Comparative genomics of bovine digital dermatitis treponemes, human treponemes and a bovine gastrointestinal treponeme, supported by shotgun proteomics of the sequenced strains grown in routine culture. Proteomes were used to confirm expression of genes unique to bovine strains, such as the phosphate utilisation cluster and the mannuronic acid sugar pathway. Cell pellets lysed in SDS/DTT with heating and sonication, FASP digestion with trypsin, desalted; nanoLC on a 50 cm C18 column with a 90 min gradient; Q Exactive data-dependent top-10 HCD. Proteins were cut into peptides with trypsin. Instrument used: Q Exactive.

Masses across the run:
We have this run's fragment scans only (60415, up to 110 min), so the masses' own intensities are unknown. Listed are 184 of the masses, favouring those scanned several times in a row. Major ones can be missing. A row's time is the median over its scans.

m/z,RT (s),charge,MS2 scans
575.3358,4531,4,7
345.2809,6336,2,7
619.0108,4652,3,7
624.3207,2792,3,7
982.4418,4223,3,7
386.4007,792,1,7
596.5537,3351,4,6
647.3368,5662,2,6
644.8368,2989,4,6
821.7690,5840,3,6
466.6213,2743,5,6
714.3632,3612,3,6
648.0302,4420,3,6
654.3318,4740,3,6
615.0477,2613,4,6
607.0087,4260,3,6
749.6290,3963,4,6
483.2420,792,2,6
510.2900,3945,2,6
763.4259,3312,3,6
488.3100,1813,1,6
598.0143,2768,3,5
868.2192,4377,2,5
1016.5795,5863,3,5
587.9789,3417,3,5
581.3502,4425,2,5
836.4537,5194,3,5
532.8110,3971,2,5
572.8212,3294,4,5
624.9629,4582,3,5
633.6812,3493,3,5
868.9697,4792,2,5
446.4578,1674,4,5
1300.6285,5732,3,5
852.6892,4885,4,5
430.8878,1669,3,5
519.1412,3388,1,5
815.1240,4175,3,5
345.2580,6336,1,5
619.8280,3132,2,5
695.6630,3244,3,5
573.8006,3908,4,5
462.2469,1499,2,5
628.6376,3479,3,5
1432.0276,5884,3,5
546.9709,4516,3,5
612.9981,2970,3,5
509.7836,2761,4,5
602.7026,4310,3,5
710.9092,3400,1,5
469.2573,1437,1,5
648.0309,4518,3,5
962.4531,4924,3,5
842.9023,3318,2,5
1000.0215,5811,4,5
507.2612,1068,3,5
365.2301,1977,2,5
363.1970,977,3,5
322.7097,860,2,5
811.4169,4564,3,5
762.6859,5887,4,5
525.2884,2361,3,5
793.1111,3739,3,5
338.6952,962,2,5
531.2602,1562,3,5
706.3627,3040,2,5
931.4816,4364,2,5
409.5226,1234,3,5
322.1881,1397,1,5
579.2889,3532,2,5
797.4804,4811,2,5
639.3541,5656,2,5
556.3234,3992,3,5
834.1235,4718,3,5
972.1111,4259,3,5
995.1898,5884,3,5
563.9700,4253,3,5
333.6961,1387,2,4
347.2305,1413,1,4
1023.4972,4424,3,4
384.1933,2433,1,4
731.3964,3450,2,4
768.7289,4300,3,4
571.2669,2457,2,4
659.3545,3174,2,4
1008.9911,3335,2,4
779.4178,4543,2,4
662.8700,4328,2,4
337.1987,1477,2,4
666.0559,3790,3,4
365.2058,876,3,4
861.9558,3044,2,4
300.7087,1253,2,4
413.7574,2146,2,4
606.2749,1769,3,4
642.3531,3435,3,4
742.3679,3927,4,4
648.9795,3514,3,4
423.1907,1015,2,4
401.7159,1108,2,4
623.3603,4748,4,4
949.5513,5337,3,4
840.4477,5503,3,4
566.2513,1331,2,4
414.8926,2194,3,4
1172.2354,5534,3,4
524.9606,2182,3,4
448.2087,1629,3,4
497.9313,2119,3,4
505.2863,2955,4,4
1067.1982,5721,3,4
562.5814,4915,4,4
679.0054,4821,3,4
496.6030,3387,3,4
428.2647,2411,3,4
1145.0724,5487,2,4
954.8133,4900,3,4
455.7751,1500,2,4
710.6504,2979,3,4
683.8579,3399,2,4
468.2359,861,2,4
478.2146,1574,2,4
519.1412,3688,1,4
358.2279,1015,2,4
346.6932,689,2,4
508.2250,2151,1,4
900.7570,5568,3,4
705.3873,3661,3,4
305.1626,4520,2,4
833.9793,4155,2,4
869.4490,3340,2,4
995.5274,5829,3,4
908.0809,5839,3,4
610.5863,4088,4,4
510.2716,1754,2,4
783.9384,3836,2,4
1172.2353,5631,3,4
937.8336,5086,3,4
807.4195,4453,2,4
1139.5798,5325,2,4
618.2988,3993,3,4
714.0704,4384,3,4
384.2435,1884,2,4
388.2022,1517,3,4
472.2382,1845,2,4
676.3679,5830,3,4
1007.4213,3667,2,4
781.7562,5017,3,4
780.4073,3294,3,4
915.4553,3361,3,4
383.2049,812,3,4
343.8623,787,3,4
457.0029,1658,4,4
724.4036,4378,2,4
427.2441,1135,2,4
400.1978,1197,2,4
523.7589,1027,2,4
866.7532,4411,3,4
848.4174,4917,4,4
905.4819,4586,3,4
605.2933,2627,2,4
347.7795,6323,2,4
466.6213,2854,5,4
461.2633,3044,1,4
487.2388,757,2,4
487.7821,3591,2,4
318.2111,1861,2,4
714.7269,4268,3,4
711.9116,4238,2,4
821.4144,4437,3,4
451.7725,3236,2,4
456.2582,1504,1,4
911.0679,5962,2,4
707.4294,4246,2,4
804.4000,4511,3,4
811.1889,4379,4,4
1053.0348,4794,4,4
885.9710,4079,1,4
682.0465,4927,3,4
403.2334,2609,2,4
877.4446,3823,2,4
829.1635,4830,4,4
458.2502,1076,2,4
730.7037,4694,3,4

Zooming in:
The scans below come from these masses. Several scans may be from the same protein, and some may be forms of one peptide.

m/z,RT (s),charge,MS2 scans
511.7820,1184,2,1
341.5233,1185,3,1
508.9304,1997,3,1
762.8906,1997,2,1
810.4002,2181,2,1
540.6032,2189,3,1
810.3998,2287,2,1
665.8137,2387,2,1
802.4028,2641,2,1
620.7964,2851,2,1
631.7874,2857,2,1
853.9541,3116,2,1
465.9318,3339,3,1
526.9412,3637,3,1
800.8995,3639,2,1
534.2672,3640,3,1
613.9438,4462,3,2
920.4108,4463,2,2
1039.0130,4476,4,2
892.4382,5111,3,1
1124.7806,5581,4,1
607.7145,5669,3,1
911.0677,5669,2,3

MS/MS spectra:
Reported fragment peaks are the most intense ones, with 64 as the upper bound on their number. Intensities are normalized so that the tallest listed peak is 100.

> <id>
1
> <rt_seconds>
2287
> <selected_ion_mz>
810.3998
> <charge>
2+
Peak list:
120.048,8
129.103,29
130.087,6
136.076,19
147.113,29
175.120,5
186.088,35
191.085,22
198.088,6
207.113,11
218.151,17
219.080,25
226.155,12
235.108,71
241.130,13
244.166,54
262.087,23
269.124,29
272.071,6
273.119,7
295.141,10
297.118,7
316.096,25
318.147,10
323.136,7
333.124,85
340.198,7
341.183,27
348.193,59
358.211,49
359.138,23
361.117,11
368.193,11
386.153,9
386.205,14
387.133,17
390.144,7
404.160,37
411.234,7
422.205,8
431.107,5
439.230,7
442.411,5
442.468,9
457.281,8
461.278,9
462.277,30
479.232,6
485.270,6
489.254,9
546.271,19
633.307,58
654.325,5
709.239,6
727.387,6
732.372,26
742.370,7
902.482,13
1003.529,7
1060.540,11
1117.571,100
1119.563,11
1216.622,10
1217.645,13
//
Peptide: ANM(ox)AVGGTGIVSGMNPK 0.99
From: Glutaconyl-CoA decarboxylase subunit alpha (FUT82_03405, A0AAE6ITU4, Treponema phagedenis)
Assigned peaks: y1-H2O (129.103); y1-NH3 (130.087); y1 (147.113); b2 (186.088); internal-M(ox)A-CO (191.085); internal-M(ox)A (219.080); y2-H2O (226.155); y2 (244.166); internal-NM(ox) (262.087); b3-CH4SO (269.124); internal-GGTG (273.119); b3-NH3 (316.096); internal-M(ox)AV (318.147); b3 (333.124); y3-H2O (340.198); y3-NH3 (341.183); y3 (358.211); b4-H2O (386.153); b4-NH3 (387.133); internal-SGMN (390.144); b4 (404.160); b5-CH4SO (439.230); y4 (489.254); y5 (546.271); y6 (633.307); b8-CH4SO (654.325); y7 (732.372); y9 (902.482); y10 (1003.529); y11 (1060.540); y12 (1117.571); y13 (1216.622)

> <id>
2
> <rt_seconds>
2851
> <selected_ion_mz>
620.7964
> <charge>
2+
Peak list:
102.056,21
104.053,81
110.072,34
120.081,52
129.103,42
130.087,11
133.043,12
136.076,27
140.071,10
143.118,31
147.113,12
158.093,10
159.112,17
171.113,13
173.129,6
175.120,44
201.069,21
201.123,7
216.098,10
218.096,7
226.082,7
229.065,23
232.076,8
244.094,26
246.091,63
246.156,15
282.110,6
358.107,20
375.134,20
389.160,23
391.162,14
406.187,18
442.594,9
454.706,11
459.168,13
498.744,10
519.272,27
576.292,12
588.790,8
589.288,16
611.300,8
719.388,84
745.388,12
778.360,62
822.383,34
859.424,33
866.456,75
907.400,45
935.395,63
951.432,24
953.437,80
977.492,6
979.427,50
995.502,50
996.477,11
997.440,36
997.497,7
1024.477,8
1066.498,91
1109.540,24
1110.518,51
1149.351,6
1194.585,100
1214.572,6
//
Peptide: MNEFVTLC(cam)AR 0.99
From: Glutaconyl-CoA decarboxylase subunit alpha (FUT82_03405, A0AAE6ITU4, Treponema phagedenis)
Assigned peaks: E immonium (102.056); M immonium (104.053); F immonium (120.081); C(cam) immonium (133.043); y1-NH3 (158.093); y1 (175.120); a2 (218.096); b2-NH3 (229.065); b2 (246.091); y2 (246.156); b3-NH3 (358.107); b3 (375.134); y3-NH3 (389.160); internal-NEF (391.162); y3 (406.187); y4 (519.272); y6 (719.388); y7 (866.456); y8-H2O (977.492); y8 (995.502); y9 (1109.540)

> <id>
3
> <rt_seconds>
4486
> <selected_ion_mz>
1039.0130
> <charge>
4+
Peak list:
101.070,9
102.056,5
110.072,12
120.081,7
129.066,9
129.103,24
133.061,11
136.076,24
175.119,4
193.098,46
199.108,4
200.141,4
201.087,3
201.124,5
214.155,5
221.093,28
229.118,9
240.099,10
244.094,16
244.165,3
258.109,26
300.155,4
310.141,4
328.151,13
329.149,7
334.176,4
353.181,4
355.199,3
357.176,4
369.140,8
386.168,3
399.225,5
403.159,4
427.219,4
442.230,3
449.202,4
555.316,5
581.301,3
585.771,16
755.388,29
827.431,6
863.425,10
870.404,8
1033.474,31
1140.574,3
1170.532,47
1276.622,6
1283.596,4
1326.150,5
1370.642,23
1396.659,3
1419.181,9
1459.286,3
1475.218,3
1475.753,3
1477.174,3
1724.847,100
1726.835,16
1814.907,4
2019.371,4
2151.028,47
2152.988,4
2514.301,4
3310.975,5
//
Peptide: GYIDQEGAEQIIDAVSNAKPTEVPGTVSIHYDQTGFFR 0.90
From: Glutaconyl-CoA decarboxylase subunit alpha (FUT82_03405, A0AAE6ITU4, Treponema phagedenis)
Assigned peaks: Q immonium (101.070); E immonium (102.056); H immonium (110.072); F immonium (120.081); internal-GA (129.066); Y immonium (136.076); y1 (175.119); a2 (193.098); internal-PT (199.108); internal-AK (200.141); internal-AE (201.087); internal-TV (201.124); b2 (221.093); internal-ID (229.118); internal-QE-H2O (240.099); internal-DQ (244.094); internal-QE (258.109); internal-IDA (300.155); internal-PTE-H2O (310.141); internal-PTE (328.151); b3 (334.176); internal-VPGT (355.199); internal-IDQ (357.176); internal-QEGA (386.168); internal-IDAV (399.225); internal-PTEV (427.219); internal-AEQI (442.230); b4 (449.202); internal-PGTVSI (555.316); y9++ (585.771); y6 (755.388); y7 (870.404); y8 (1033.474); y9 (1170.532); y10 (1283.596); y11 (1370.642); y27++ (1475.218); y15 (1724.847); y19 (2151.028)

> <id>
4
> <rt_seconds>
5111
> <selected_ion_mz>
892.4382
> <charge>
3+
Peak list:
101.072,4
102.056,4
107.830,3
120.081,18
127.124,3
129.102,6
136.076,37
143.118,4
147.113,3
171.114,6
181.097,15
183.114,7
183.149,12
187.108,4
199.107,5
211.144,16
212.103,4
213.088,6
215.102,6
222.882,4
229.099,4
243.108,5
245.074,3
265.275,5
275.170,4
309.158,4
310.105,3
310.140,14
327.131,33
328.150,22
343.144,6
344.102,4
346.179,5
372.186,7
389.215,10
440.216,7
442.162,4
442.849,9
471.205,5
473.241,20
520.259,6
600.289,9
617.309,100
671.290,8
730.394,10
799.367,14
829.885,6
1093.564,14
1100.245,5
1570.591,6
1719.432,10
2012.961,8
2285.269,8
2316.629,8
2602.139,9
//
Peptide: VDEPTEPLFDPNDLYSLLPMNQK 0.90
From: Glutaconyl-CoA decarboxylase subunit alpha (FUT82_03405, A0AAE6ITU4, Treponema phagedenis)
Assigned peaks: Q immonium (101.072); E immonium (102.056); F immonium (120.081); y1-H2O (129.102); Y immonium (136.076); y1 (147.113); internal-PT-CO (171.114); internal-PT-H2O (181.097); internal-PL-CO (183.149); a2 (187.108); internal-PT (199.107); internal-PL (211.144); internal-PN (212.103); internal-DP (213.088); b2 (215.102); internal-PM (229.099); internal-NQ (243.108); y2 (275.170); y5++ (309.158); internal-EPT-H2O (310.140); internal-DPN (327.131); internal-EPT (328.150); internal-PMN (343.144); y3-NH3 (372.186); y3 (389.215); internal-PNDL (440.216); internal-PMNQ (471.205); internal-PLFD (473.241); y4 (520.259); y5 (617.309); b6 (671.290); y6 (730.394); y9 (1093.564)

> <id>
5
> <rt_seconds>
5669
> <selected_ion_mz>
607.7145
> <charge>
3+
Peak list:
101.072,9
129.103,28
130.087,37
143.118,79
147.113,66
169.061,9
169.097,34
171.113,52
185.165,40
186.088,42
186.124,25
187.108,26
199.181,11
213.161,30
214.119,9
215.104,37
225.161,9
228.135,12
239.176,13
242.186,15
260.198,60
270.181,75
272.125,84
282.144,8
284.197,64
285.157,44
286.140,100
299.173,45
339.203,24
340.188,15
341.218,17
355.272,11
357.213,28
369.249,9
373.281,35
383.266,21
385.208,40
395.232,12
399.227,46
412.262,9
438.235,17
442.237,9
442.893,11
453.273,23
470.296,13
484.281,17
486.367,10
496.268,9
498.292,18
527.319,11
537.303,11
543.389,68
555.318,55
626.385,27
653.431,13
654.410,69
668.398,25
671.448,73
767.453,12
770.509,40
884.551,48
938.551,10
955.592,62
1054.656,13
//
Peptide: VDGLLVGIVANVQGLLLK 0.99
From: Glutaconyl-CoA decarboxylase subunit alpha (FUT82_03405, A0AAE6ITU4, Treponema phagedenis)
Assigned peaks: Q immonium (101.072); y1-H2O (129.103); y1-NH3 (130.087); internal-GL-CO (143.118); y1 (147.113); internal-GL (171.113); internal-LV-CO (185.165); internal-AN (186.088); internal-NV-CO (186.124); a2 (187.108); internal-LV (213.161); internal-NV (214.119); b2 (215.104); internal-VQ (228.135); y2-H2O (242.186); y2 (260.198); internal-LVG (270.181); b3 (272.125); internal-GLL (284.197); internal-VAN (285.157); internal-DGL (286.140); internal-QGL (299.173); internal-GIVA (341.218); y3-H2O (355.272); a4 (357.213); internal-VGIV (369.249); y3 (373.281); internal-GLLV (383.266); b4 (385.208); internal-DGLL (399.227); a5 (470.296); y4 (486.367); b5 (498.292); y5 (543.389); y6-NH3 (654.410); y6 (671.448); b8 (767.453); y7 (770.509); y8 (884.551); y9-NH3 (938.551); y9 (955.592); y10 (1054.656)

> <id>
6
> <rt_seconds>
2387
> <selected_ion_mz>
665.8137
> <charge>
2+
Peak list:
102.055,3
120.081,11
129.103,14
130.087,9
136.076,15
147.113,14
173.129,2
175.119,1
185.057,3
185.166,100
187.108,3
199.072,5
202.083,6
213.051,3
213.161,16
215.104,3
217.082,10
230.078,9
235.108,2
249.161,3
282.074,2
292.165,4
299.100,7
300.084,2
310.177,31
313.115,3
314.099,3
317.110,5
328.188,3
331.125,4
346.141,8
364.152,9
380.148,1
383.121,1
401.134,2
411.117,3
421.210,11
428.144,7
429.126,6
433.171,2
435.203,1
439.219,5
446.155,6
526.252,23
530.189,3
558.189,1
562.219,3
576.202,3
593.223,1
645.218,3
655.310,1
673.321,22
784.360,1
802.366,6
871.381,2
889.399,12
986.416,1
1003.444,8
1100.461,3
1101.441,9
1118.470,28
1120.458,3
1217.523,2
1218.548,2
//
Peptide: LVDNSEFSEYK 0.99
From: Glutaconyl-CoA decarboxylase subunit alpha (FUT82_03405, A0AAE6ITU4, Treponema phagedenis)
Assigned peaks: E immonium (102.055); F immonium (120.081); y1-H2O (129.103); y1-NH3 (130.087); Y immonium (136.076); y1 (147.113); a2 (185.166); internal-VD-CO (187.108); internal-SE-H2O (199.072); internal-NS (202.083); b2 (213.161); internal-VD (215.104); internal-SE (217.082); internal-DN (230.078); internal-FS (235.108); y2-H2O (292.165); internal-DNS-H2O (299.100); y2 (310.177); internal-NSE-H2O (313.115); internal-DNS (317.110); b3 (328.188); internal-NSE (331.125); internal-SEF-H2O (346.141); internal-SEF (364.152); internal-SEY (380.148); y3-H2O (421.210); y3 (439.219); internal-DNSE (446.155); y4 (526.252); y5-H2O (655.310); y5 (673.321); y6-H2O (784.360); y6 (802.366); y7-H2O (871.381); y7 (889.399); y8-NH3 (986.416); y8 (1003.444); y9-H2O (1100.461); y9-NH3 (1101.441); y9 (1118.470)

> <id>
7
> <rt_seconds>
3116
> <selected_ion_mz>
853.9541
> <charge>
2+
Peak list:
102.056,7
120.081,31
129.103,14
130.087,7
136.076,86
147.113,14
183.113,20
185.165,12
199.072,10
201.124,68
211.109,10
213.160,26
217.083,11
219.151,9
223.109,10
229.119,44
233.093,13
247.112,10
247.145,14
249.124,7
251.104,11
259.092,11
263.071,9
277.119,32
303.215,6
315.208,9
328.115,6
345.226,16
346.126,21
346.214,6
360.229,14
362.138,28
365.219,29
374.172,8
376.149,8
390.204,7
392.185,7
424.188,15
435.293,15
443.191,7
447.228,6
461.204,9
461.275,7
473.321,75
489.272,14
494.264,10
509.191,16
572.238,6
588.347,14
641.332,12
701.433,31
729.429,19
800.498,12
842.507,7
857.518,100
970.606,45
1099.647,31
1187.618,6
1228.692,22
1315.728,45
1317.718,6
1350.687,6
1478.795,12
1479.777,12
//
Peptide: EVYSEEIGVLDGIRK 0.99
From: Glutaconyl-CoA decarboxylase subunit alpha (FUT82_03405, A0AAE6ITU4, Treponema phagedenis)
Assigned peaks: a1 (102.056); y1-H2O (129.103); y1-NH3 (130.087); Y immonium (136.076); y1 (147.113); internal-VL-CO (185.165); internal-SE-H2O (199.072); a2 (201.124); b2-H2O (211.109); internal-VL (213.160); internal-SE (217.083); internal-YS-CO (223.109); b2 (229.119); internal-YS-H2O (233.093); internal-YS (251.104); internal-EE (259.092); y2 (303.215); internal-SEE-H2O (328.115); internal-SEE (346.126); b3-H2O (374.172); b3 (392.185); b4-H2O (461.204); y4 (473.321); internal-YSEE (509.191); y5 (588.347); y6 (701.433); y7 (800.498); y8 (857.518); y9 (970.606); y10 (1099.647); y11 (1228.692); y12 (1315.728); y13 (1478.795)

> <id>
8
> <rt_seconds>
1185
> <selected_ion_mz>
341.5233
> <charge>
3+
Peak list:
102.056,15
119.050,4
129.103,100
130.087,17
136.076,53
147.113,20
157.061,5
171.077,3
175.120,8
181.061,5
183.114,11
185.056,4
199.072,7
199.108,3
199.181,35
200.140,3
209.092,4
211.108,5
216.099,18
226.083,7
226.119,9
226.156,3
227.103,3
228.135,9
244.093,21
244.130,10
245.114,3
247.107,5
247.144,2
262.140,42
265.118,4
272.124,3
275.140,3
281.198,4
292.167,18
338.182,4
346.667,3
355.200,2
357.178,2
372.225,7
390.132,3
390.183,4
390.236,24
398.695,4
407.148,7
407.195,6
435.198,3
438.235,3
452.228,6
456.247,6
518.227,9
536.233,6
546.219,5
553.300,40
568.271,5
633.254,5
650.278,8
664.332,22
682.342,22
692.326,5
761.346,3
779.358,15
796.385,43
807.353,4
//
Peptide: LINEYKDK 0.99
From: Glutaconyl-CoA decarboxylase subunit alpha (FUT82_03405, A0AAE6ITU4, Treponema phagedenis)
Assigned peaks: E immonium (102.056); y1-H2O (129.103); y1-NH3 (130.087); Y immonium (136.076); y1 (147.113); a2 (199.181); internal-IN-CO (200.140); internal-NE-CO (216.099); internal-NE-H2O (226.083); internal-IN (228.135); internal-NE (244.093); y2-H2O (244.130); y2-NH3 (245.114); y2 (262.140); internal-YK (292.167); internal-INE (357.178); y3-H2O (372.225); y6-NH3++ (390.183); y3 (390.236); y6++ (398.695); internal-YKD (407.195); internal-EYKD (536.233); y4 (553.300); y5-H2O (664.332); y5 (682.342); y6-NH3 (779.358); y6 (796.385)

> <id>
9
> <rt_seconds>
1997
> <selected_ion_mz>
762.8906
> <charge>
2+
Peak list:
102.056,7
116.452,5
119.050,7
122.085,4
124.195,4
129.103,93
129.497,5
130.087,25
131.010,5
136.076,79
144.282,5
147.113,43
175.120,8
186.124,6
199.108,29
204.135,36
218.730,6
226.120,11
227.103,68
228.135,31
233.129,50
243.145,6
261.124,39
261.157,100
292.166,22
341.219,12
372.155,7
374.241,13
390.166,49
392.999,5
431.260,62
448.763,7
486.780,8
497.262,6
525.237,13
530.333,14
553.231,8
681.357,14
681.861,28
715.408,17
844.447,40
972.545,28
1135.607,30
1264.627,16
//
Peptide: YPEYKENAVGIGGK 0.99
From: Glutaconyl-CoA decarboxylase subunit alpha (FUT82_03405, A0AAE6ITU4, Treponema phagedenis)
Assigned peaks: E immonium (102.056); y1-H2O (129.103); y1-NH3 (130.087); Y immonium (136.076); y1 (147.113); y2-H2O (186.124); internal-PE-CO (199.108); y2 (204.135); internal-PE (227.103); internal-AVG (228.135); a2 (233.129); y3-H2O (243.145); b2 (261.124); y3 (261.157); internal-YK (292.166); internal-AVGI (341.219); b3-H2O (372.155); y4 (374.241); b3 (390.166); y5 (431.260); y10++ (486.780); a4 (525.237); y6 (530.333); b4 (553.231); y13++ (681.357); y8 (715.408); y9 (844.447); y10 (972.545); y11 (1135.607); b11 (1264.627)

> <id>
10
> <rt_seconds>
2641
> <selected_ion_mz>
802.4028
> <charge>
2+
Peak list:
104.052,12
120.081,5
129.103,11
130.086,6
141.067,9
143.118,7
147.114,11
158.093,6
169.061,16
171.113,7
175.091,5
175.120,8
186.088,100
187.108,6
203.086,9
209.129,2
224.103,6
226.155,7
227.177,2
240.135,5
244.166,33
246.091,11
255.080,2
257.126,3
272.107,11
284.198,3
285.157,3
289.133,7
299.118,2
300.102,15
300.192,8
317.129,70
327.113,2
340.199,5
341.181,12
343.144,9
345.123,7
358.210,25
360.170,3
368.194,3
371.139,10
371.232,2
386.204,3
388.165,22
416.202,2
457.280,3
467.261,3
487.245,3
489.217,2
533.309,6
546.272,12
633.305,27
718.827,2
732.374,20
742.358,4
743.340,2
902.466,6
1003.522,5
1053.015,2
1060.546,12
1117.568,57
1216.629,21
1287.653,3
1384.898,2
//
Against scan 1, the neutral mass is about 15.99 Da lighter. The peaks in common include that scan's y3, y5, y6, y7, y10, y11, y12 and y13. Shifted by that mass: scan 1's b3 to 317.129, b4 to 388.165.
Peptide: ANMAVGGTGIVSGMNPK 0.99
From: Glutaconyl-CoA decarboxylase subunit alpha (FUT82_03405, A0AAE6ITU4, Treponema phagedenis)
Assigned peaks: M immonium (104.052); y1-H2O (129.103); y1-NH3 (130.086); internal-AV-CO (143.118); y1 (147.114); a2 (158.093); b2-NH3 (169.061); internal-AV (171.113); internal-MA-CO (175.091); b2 (186.088); internal-VS (187.108); internal-MA (203.086); y2-H2O (226.155); y2 (244.166); internal-NM (246.091); internal-AVGG (285.157); a3 (289.133); b3-H2O (299.118); b3-NH3 (300.102); internal-IVS (300.192); b3 (317.129); y3-H2O (340.199); y3-NH3 (341.181); internal-MNP (343.144); y3 (358.210); a4 (360.170); b4-NH3 (371.139); internal-TGIV (371.232); b4 (388.165); y5 (546.272); y6 (633.305); y7 (732.374); y10 (1003.522); y11 (1060.546); y12 (1117.568); y13 (1216.629)

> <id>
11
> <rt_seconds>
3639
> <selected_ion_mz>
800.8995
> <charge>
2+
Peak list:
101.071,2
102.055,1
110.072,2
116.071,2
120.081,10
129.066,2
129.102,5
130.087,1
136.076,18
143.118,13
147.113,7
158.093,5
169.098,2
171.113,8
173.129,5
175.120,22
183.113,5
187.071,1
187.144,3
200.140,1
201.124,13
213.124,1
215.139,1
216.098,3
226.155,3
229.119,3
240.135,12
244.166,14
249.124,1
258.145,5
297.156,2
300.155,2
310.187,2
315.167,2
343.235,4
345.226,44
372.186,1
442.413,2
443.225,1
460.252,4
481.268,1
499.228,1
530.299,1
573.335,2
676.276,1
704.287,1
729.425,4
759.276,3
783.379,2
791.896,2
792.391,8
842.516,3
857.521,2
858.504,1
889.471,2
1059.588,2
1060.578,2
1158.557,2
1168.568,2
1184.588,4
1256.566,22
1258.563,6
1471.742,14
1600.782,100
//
Peptide: EVYSEEIGVLDGIR with a sodium ion in place of a proton (+21.982 Da) (unlocalised) 0.90
From: Glutaconyl-CoA decarboxylase subunit alpha (FUT82_03405, A0AAE6ITU4, Treponema phagedenis)
Assigned peaks: a1 (102.055); Y immonium (136.076); y1-NH3 (158.093); y1 (175.120); a2 (201.124); b2 (229.119); internal-EIG (300.155); y3 (345.226); y4-NH3 (443.225); y4 (460.252); y5 (573.335); y7 (729.425); b6 (759.276); prec-H2O++ (791.896); y8 (842.516); b11 (1256.566); y13 (1471.742); prec (1600.782)

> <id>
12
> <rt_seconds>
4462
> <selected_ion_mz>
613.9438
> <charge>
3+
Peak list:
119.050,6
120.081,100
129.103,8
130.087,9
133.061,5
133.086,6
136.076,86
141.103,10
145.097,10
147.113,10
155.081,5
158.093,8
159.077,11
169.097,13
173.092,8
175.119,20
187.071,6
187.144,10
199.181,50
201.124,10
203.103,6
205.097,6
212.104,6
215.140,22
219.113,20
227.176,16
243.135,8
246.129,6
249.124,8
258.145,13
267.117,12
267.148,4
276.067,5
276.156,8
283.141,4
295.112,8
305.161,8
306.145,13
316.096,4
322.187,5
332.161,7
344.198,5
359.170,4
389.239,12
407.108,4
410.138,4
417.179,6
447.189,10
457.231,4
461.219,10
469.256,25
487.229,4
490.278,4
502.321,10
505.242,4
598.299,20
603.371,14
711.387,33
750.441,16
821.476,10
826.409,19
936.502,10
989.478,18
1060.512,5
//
Peptide: YMDC(cam)LPAYDLEFFR 0.99
From: Glutaconyl-CoA decarboxylase subunit alpha (FUT82_03405, A0AAE6ITU4, Treponema phagedenis)
Assigned peaks: F immonium (120.081); Y immonium (136.076); internal-PA-CO (141.103); y1-NH3 (158.093); internal-PA (169.097); y1 (175.119); internal-LE-CO (215.140); internal-LE (243.135); a2 (267.117); internal-DC(cam) (276.067); b2 (295.112); y2-NH3 (305.161); y2 (322.187); internal-PAY (332.161); internal-MDC(cam) (407.108); b3 (410.138); internal-PAYD (447.189); y3 (469.256); y4 (598.299); y5 (711.387); y6 (826.409); y7 (989.478); y8 (1060.512)
Probable second peptide in the scan: IITGFAGATADAFTLLEK, 3+, precursor 613.67. Ions: y1 (147.113); b2 (227.176); y2 (276.156); y3 (389.239); y4 (502.321); y5 (603.371); y6 (750.441); y7 (821.476); y8 (936.502)

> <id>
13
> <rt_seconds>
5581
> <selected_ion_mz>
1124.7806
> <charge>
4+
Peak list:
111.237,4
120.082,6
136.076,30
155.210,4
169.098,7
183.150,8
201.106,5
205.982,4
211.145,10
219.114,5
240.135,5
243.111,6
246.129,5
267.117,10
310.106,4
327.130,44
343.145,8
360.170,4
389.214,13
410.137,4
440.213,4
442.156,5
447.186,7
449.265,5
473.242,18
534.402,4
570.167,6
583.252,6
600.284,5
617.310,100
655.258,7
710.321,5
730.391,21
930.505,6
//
Against scan 4, the neutral mass is about 1820.80 Da heavier. Recurring here: that scan's y3, y5 and y6.
Peptide: YMDC(cam)LPAYDLEFFRVDEPTEPLFDPNDLYSLLPMNQK 0.60; alternatively something else 0.40
From: Glutaconyl-CoA decarboxylase subunit alpha (FUT82_03405, A0AAE6ITU4, Treponema phagedenis), if the peptide is right
Assigned peaks: F immonium (120.082); Y immonium (136.076); internal-PA (169.098); internal-LP-CO (183.150); internal-LP (211.145); a2 (267.117); internal-DPN (327.130); internal-PMN (343.145); y3 (389.214); b3 (410.137); internal-PNDL (440.213); internal-DPND (442.156); internal-PAYD (447.186); internal-PLFD (473.242); b4 (570.167); y5-NH3 (600.284); y5 (617.310); y6 (730.391); y8 (930.505)

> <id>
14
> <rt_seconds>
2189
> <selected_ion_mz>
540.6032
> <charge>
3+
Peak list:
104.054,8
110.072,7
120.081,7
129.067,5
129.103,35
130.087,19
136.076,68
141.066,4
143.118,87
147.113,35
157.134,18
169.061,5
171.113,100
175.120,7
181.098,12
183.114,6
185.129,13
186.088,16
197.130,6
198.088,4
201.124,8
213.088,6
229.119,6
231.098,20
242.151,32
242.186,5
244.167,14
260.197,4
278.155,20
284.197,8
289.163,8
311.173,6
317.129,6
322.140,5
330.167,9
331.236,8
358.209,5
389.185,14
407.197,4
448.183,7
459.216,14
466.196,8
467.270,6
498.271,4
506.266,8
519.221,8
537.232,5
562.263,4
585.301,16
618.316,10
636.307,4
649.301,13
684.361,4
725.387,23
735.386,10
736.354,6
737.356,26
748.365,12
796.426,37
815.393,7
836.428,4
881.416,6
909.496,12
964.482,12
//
Same neutral mass as scan 1, at another charge, but 2 min earlier. A modification may sit on another residue here, which would move the fragments between the two sites. The peaks in common include scan 1's b2, y1, y2 and y3.
Peptide: ANMAVGGTGIVSGM(ox)NPK 0.99
From: Glutaconyl-CoA decarboxylase subunit alpha (FUT82_03405, A0AAE6ITU4, Treponema phagedenis)
Assigned peaks: M immonium (104.054); y1-H2O (129.103); y1-NH3 (130.087); y1 (147.113); b2-NH3 (169.061); b2 (186.088); y2 (244.167); b3 (317.129); y3 (358.209); y5-CH4SO (498.271); y5 (562.263); y6-CH4SO (585.301); y6 (649.301); y7 (748.365)
Probable second peptide in the scan: AVIAGSSYAIK, 2+, precursor 540.31. Ions: b2 (171.113); y2 (260.197); b3 (284.197); y3 (331.236); y7 (725.387); y8 (796.426)

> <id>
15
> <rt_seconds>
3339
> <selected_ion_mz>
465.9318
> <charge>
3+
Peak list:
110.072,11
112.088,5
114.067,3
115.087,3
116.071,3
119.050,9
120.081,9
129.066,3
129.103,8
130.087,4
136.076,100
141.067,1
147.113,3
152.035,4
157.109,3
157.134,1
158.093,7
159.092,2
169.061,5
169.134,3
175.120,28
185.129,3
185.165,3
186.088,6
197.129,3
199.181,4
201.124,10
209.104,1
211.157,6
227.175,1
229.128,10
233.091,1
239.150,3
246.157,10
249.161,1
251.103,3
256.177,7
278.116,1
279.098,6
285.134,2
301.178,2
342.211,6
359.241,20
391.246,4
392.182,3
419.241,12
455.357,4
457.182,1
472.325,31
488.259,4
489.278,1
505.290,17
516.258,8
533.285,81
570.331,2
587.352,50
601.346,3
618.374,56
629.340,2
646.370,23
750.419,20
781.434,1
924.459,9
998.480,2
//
Peptide: RVYNIYDIIAR 0.99
From: Glutaconyl-CoA decarboxylase subunit alpha (FUT82_03405, A0AAE6ITU4, Treponema phagedenis)
Assigned peaks: R-NH3 immonium (112.088); Y immonium (136.076); y1-H2O (157.109); internal-IA-CO (157.134); y1-NH3 (158.093); y1 (175.120); internal-IA (185.129); internal-II-CO (199.181); internal-II (227.175); y2-NH3 (229.128); b2-NH3 (239.150); y2 (246.157); internal-YD-CO (251.103); b2 (256.177); internal-YN (278.116); internal-YD (279.098); y3-NH3 (342.211); y3 (359.241); a3 (391.246); internal-IYD (392.182); b3 (419.241); y4 (472.325); y8++ (489.278); a4 (505.290); b4-NH3 (516.258); b4 (533.285); y5-NH3 (570.331); y5 (587.352); a5 (618.374); b5-NH3 (629.340); b5 (646.370); y6 (750.419); b7 (924.459)

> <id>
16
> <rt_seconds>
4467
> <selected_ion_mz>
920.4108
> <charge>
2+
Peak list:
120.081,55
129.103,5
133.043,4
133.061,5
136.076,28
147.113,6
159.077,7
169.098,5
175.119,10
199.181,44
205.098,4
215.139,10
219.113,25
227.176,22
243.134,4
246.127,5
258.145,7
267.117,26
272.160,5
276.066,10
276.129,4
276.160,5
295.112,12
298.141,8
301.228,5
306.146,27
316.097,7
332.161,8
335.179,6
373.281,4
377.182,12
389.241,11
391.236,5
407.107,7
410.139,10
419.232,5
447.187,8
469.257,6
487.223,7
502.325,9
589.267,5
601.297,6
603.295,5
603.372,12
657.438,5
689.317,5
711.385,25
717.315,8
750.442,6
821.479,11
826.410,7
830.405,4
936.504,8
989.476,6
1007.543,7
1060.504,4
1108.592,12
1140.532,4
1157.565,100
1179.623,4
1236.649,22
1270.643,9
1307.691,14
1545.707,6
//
The same neutral mass as scan 12, in a different charge state and at about the same time. Shared peaks include that scan's b2, b3, y1, y3, y5, y6, y7 and y8.
Peptide: YMDC(cam)LPAYDLEFFR 0.99
From: Glutaconyl-CoA decarboxylase subunit alpha (FUT82_03405, A0AAE6ITU4, Treponema phagedenis)
Assigned peaks: F immonium (120.081); C(cam) immonium (133.043); Y immonium (136.076); internal-PA (169.098); y1 (175.119); internal-LE-CO (215.139); internal-LE (243.134); a2 (267.117); internal-DC(cam) (276.066); b2 (295.112); internal-PAY (332.161); internal-MDC(cam) (407.107); b3 (410.139); internal-PAYD (447.187); y3 (469.257); internal-PAYDLE (689.317); y5 (711.385); y6 (826.410); y7 (989.476); y8 (1060.504); y9-NH3 (1140.532); y9 (1157.565); y10 (1270.643); y12 (1545.707)
Probable second peptide in the scan: IITGFAGATADAFTLLEK, 2+, precursor 920.00. Ions: y1 (147.113); b2 (227.176); y3 (389.241); y4 (502.325); y5 (603.372); y6 (750.442); y7 (821.479); y8 (936.504); y9 (1007.543); y10 (1108.592); y11 (1179.623); y12 (1236.649); y13 (1307.691)

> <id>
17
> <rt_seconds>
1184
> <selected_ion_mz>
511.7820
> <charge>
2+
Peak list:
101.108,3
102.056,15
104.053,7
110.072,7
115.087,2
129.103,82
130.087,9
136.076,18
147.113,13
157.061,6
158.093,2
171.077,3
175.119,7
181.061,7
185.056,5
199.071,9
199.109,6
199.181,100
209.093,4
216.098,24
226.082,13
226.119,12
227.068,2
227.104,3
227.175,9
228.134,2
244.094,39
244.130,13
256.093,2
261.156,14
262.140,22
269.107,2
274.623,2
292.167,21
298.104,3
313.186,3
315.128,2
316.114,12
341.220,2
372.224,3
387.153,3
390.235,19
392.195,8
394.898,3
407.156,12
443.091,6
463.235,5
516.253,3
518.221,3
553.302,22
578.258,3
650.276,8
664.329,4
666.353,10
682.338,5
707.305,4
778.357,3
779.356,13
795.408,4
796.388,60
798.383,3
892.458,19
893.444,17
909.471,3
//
The same neutral mass as scan 8, at another charge and at about the same time. Shared peaks include that scan's y1, y2, y3, y4, y5 and y6.
Peptide: LINEYKDK 0.99
From: Glutaconyl-CoA decarboxylase subunit alpha (FUT82_03405, A0AAE6ITU4, Treponema phagedenis)
Assigned peaks: K immonium (101.108); E immonium (102.056); y1-H2O (129.103); y1-NH3 (130.087); Y immonium (136.076); y1 (147.113); a2 (199.181); b2 (227.175); internal-IN (228.134); y2-H2O (244.130); y2 (262.140); internal-YK (292.167); b3 (341.220); y3-H2O (372.224); y3 (390.235); internal-NEY (407.156); y4 (553.302); y5-H2O (664.329); y5 (682.338); y6-NH3 (779.356); y6 (796.388); y7-NH3 (892.458); y7 (909.471)
Probable second peptide in the scan: NEAEDAMNK, 2+, precursor 511.22. Ions: b2 (244.094); y2 (261.156); y3 (392.195); y4 (463.235); y5 (578.258); y6 (707.305)

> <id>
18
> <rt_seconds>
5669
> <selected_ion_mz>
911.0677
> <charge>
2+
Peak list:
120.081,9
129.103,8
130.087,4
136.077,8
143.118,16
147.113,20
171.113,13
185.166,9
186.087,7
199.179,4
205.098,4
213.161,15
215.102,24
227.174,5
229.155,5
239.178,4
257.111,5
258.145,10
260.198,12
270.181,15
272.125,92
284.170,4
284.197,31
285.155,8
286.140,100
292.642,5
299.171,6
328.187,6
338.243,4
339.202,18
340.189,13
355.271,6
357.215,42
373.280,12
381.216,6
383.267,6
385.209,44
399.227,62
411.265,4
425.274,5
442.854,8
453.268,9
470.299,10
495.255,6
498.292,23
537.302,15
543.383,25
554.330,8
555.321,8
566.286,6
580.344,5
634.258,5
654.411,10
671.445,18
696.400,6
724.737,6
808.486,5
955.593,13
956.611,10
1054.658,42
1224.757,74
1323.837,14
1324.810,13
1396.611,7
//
The same neutral mass as scan 5, in a different charge state and at about the same time. Shared peaks include that scan's b5, y1, y2, y3, y5, y6, y9 and y10.
Peptide: VDGLLVGIVANVQGLLLK 0.99
From: Glutaconyl-CoA decarboxylase subunit alpha (FUT82_03405, A0AAE6ITU4, Treponema phagedenis)
Assigned peaks: y1-H2O (129.103); y1-NH3 (130.087); internal-GL-CO (143.118); y1 (147.113); internal-GL (171.113); internal-LV-CO (185.166); internal-AN (186.087); internal-LL-CO (199.179); internal-LV (213.161); b2 (215.102); internal-LL (227.174); y2 (260.198); internal-LVG (270.181); b3 (272.125); internal-GLL (284.197); internal-VAN (285.155); internal-DGL (286.140); internal-QGL (299.171); y3-H2O (355.271); a4 (357.215); y3 (373.280); internal-GLLV (383.267); b4 (385.209); internal-DGLL (399.227); a5 (470.299); b5 (498.292); y5 (543.383); y6-NH3 (654.411); y6 (671.445); y9 (955.593); y10 (1054.658); y12 (1224.757); y13 (1323.837)

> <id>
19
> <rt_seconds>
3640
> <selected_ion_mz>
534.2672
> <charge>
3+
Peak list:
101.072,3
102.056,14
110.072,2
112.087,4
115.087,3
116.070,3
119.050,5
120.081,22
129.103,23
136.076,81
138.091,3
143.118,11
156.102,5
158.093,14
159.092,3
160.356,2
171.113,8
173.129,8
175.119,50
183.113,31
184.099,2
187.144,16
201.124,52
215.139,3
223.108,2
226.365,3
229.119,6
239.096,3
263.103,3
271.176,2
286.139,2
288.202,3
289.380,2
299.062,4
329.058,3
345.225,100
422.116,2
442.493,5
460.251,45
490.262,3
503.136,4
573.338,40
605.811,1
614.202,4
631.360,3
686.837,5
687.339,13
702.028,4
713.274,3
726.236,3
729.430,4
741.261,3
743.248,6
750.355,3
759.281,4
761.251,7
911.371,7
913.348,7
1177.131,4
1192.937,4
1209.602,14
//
Same neutral mass as scan 11, in a different charge state and at about the same time. The peaks in common include scan 11's b2, b6, y1, y3, y4, y5 and y7.
Peptide: EVYSEEIGVLDGIR, carrying a sodium ion in place of a proton (+21.982 Da) at an undetermined site 0.90
From: Glutaconyl-CoA decarboxylase subunit alpha (FUT82_03405, A0AAE6ITU4, Treponema phagedenis)
Assigned peaks: a1 (102.056); R-NH3 immonium (112.087); Y immonium (136.076); internal-IG-CO (143.118); y1-NH3 (158.093); internal-IG (171.113); y1 (175.119); a2 (201.124); b2 (229.119); y2-NH3 (271.176); internal-LDG (286.139); y2 (288.202); y3 (345.225); y4 (460.251); y5 (573.338); y12++ (686.837); y7 (729.430); b6 (759.281); b8-H2O (911.371); y11 (1209.602)

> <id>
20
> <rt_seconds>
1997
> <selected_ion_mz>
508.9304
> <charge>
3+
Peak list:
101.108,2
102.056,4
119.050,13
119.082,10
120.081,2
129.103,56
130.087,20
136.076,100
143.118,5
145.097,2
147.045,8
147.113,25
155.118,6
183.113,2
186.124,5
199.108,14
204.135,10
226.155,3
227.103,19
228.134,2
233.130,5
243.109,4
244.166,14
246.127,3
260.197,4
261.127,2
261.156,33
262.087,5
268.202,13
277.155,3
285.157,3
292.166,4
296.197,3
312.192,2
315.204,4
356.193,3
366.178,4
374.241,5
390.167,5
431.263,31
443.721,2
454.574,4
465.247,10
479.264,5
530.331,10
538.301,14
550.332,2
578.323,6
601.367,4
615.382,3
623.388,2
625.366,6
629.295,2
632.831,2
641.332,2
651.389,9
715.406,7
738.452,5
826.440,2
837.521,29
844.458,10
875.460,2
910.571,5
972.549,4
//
The same neutral mass as scan 9, in a different charge state and at about the same time. Shared peaks include scan 9's y2, y3, y4, y5, y6, y8, y9 and y10.
Peptide: YPEYKENAVGIGGK 0.99
From: Glutaconyl-CoA decarboxylase subunit alpha (FUT82_03405, A0AAE6ITU4, Treponema phagedenis)
Assigned peaks: K immonium (101.108); E immonium (102.056); y1-H2O (129.103); y1-NH3 (130.087); Y immonium (136.076); y1 (147.113); y2-H2O (186.124); internal-PE-CO (199.108); y2 (204.135); internal-PE (227.103); internal-AVG (228.134); a2 (233.130); b2 (261.127); y3 (261.156); internal-NAV (285.157); internal-YK (292.166); y4 (374.241); b3 (390.167); y5 (431.263); y13+++ (454.574); y6 (530.331); y7 (601.367); y12++ (632.831); y8 (715.406); y9-H2O (826.440); y9 (844.458); y10 (972.549)

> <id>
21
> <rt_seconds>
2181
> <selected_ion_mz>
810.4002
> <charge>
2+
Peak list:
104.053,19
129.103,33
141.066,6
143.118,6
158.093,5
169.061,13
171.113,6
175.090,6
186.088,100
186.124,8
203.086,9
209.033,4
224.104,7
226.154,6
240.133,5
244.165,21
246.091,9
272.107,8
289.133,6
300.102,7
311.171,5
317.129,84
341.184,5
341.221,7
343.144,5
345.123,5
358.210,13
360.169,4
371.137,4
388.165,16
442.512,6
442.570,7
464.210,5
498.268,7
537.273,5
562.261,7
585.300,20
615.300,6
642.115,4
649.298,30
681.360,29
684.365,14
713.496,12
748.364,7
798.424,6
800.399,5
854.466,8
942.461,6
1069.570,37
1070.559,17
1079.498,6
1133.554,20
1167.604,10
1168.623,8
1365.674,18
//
The same precursor as scan 1, but 2 min earlier. A modification may sit on another residue here, which would move the fragments between the two sites. Shared peaks include that scan's b2, y2 and y3.
Peptide: ANMAVGGTGIVSGM(ox)NPK 0.99
From: Glutaconyl-CoA decarboxylase subunit alpha (FUT82_03405, A0AAE6ITU4, Treponema phagedenis)
Assigned peaks: M immonium (104.053); y1-H2O (129.103); internal-AV-CO (143.118); a2 (158.093); b2-NH3 (169.061); internal-AV (171.113); internal-MA-CO (175.090); b2 (186.088); internal-MA (203.086); y2-H2O (226.154); y2 (244.165); internal-NM (246.091); a3 (289.133); b3-NH3 (300.102); b3 (317.129); y3-NH3 (341.184); y3 (358.210); a4 (360.169); b4-NH3 (371.137); b4 (388.165); y5-CH4SO (498.268); y5 (562.261); y6-CH4SO (585.300); y6 (649.298); y7-CH4SO (684.365); y7 (748.364); y12-CH4SO (1069.570); y12 (1133.554)

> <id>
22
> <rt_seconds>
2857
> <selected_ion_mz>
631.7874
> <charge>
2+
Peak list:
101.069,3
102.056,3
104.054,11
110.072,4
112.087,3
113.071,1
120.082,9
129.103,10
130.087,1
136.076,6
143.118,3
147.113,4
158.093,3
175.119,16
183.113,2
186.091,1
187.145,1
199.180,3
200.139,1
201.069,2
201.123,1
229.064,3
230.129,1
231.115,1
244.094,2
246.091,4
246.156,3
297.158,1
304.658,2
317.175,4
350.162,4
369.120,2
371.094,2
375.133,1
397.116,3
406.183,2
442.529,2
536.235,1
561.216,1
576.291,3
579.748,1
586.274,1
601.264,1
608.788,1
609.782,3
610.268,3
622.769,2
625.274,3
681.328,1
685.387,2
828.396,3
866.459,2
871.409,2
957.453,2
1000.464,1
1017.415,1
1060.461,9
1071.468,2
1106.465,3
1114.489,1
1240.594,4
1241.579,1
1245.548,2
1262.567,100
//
Against scan 2, the neutral mass is about 21.98 Da heavier. Recurring here: scan 2's b2, y1, y2, y3 and y7. Shifted by that mass: scan 2's b3 to 397.116.
Peptide: MNEFVTLC(cam)AR with a sodium ion in place of a proton (+21.982 Da) (unlocalised) 0.90
From: Glutaconyl-CoA decarboxylase subunit alpha (FUT82_03405, A0AAE6ITU4, Treponema phagedenis)
Assigned peaks: M immonium (104.054); R-NH3 immonium (112.087); F immonium (120.082); y1-NH3 (158.093); y1 (175.119); b2-NH3 (229.064); b2 (246.091); y2 (246.156); a3 (369.120); b3 (397.116); y3 (406.183); y7 (866.459); b8 (1017.415); y9-NH3 (1114.489); prec (1262.567)

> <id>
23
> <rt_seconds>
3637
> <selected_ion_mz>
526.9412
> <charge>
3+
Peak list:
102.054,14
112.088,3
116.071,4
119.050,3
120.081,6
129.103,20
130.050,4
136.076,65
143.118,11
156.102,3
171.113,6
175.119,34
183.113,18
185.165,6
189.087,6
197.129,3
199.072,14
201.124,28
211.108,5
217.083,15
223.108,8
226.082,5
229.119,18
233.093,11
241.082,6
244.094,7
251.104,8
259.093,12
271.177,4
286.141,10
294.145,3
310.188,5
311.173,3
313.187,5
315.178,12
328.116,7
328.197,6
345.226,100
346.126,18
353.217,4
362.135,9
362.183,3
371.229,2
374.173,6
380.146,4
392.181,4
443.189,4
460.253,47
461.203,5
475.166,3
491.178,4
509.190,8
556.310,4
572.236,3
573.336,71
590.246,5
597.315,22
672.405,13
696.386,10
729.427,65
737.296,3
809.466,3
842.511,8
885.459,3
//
Compared with scan 19, the neutral mass is about 21.98 Da lighter. The peaks in common include scan 19's b2, y1, y3, y4, y5 and y7. Shifted by that mass: that scan's b6 to 737.296.
Peptide: EVYSEEIGVLDGIR 0.99
From: Glutaconyl-CoA decarboxylase subunit alpha (FUT82_03405, A0AAE6ITU4, Treponema phagedenis)
Assigned peaks: a1 (102.054); R-NH3 immonium (112.088); Y immonium (136.076); internal-IG-CO (143.118); internal-IG (171.113); y1 (175.119); internal-SE-CO (189.087); internal-SE-H2O (199.072); a2 (201.124); b2-H2O (211.108); internal-SE (217.083); internal-YS-CO (223.108); b2 (229.119); internal-YS-H2O (233.093); internal-EE-H2O (241.082); internal-YS (251.104); internal-EE (259.093); y2-NH3 (271.177); internal-LDG (286.141); internal-SEE-H2O (328.116); y3-NH3 (328.197); y3 (345.226); internal-SEE (346.126); internal-YSE-H2O (362.135); b3-H2O (374.173); internal-YSE (380.146); b3 (392.181); y4 (460.253); b4-H2O (461.203); internal-YSEE (509.190); y5-NH3 (556.310); y5 (573.336); b5-H2O (590.246); y6 (672.405); y7 (729.427); b6 (737.296); y8 (842.511)

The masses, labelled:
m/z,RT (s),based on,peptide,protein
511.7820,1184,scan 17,LINEYKDK,Glutaconyl-CoA decarboxylase subunit alpha (A0AAE6ITU4)
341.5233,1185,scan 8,LINEYKDK,Glutaconyl-CoA decarboxylase subunit alpha (A0AAE6ITU4)
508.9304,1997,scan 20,YPEYKENAVGIGGK,Glutaconyl-CoA decarboxylase subunit alpha (A0AAE6ITU4)
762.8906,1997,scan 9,YPEYKENAVGIGGK,Glutaconyl-CoA decarboxylase subunit alpha (A0AAE6ITU4)
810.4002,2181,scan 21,ANMAVGGTGIVSGM(ox)NPK,Glutaconyl-CoA decarboxylase subunit alpha (A0AAE6ITU4)
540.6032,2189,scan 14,ANMAVGGTGIVSGM(ox)NPK,Glutaconyl-CoA decarboxylase subunit alpha (A0AAE6ITU4)
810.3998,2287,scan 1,ANM(ox)AVGGTGIVSGMNPK,Glutaconyl-CoA decarboxylase subunit alpha (A0AAE6ITU4)
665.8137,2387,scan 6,LVDNSEFSEYK,Glutaconyl-CoA decarboxylase subunit alpha (A0AAE6ITU4)
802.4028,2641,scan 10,ANMAVGGTGIVSGMNPK,Glutaconyl-CoA decarboxylase subunit alpha (A0AAE6ITU4)
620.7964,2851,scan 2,MNEFVTLC(cam)AR,Glutaconyl-CoA decarboxylase subunit alpha (A0AAE6ITU4)
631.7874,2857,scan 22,"MNEFVTLC(cam)AR, carrying a sodium ion in place of a proton (+21.982 Da) at an undetermined site",Glutaconyl-CoA decarboxylase subunit alpha (A0AAE6ITU4)
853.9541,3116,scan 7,EVYSEEIGVLDGIRK,Glutaconyl-CoA decarboxylase subunit alpha (A0AAE6ITU4)
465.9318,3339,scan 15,RVYNIYDIIAR,Glutaconyl-CoA decarboxylase subunit alpha (A0AAE6ITU4)
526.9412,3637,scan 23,EVYSEEIGVLDGIR,Glutaconyl-CoA decarboxylase subunit alpha (A0AAE6ITU4)
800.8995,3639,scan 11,"EVYSEEIGVLDGIR and a sodium ion in place of a proton (+21.982 Da), position not fixed by the fragments",Glutaconyl-CoA decarboxylase subunit alpha (A0AAE6ITU4)
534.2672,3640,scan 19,"EVYSEEIGVLDGIR, carrying a sodium ion in place of a proton (+21.982 Da) at an undetermined site",Glutaconyl-CoA decarboxylase subunit alpha (A0AAE6ITU4)
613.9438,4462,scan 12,YMDC(cam)LPAYDLEFFR,Glutaconyl-CoA decarboxylase subunit alpha (A0AAE6ITU4)
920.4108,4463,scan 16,YMDC(cam)LPAYDLEFFR,Glutaconyl-CoA decarboxylase subunit alpha (A0AAE6ITU4)
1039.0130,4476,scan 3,GYIDQEGAEQIIDAVSNAKPTEVPGTVSIHYDQTGFFR,Glutaconyl-CoA decarboxylase subunit alpha (A0AAE6ITU4)
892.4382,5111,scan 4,VDEPTEPLFDPNDLYSLLPMNQK,Glutaconyl-CoA decarboxylase subunit alpha (A0AAE6ITU4)
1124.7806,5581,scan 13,YMDC(cam)LPAYDLEFFRVDEPTEPLFDPNDLYSLLPMNQK (uncertain),"Glutaconyl-CoA decarboxylase subunit alpha (A0AAE6ITU4), if the peptide is right"
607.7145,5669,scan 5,VDGLLVGIVANVQGLLLK,Glutaconyl-CoA decarboxylase subunit alpha (A0AAE6ITU4)
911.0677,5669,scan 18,VDGLLVGIVANVQGLLLK,Glutaconyl-CoA decarboxylase subunit alpha (A0AAE6ITU4)

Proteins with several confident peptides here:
- Scans 1, 2, 3, 4, 5, 6, 7, 8, 9, 10, 11, 12, 14, 15, 16, 17, 18, 19, 20, 21, 22 and 23: 12 peptides of Glutaconyl-CoA decarboxylase subunit alpha (FUT82_03405, A0AAE6ITU4, Treponema phagedenis). These scans cover residues 211-339, 353-384, 393-402 and 518-525 of its 585 residues. Scan 13 may belong here too.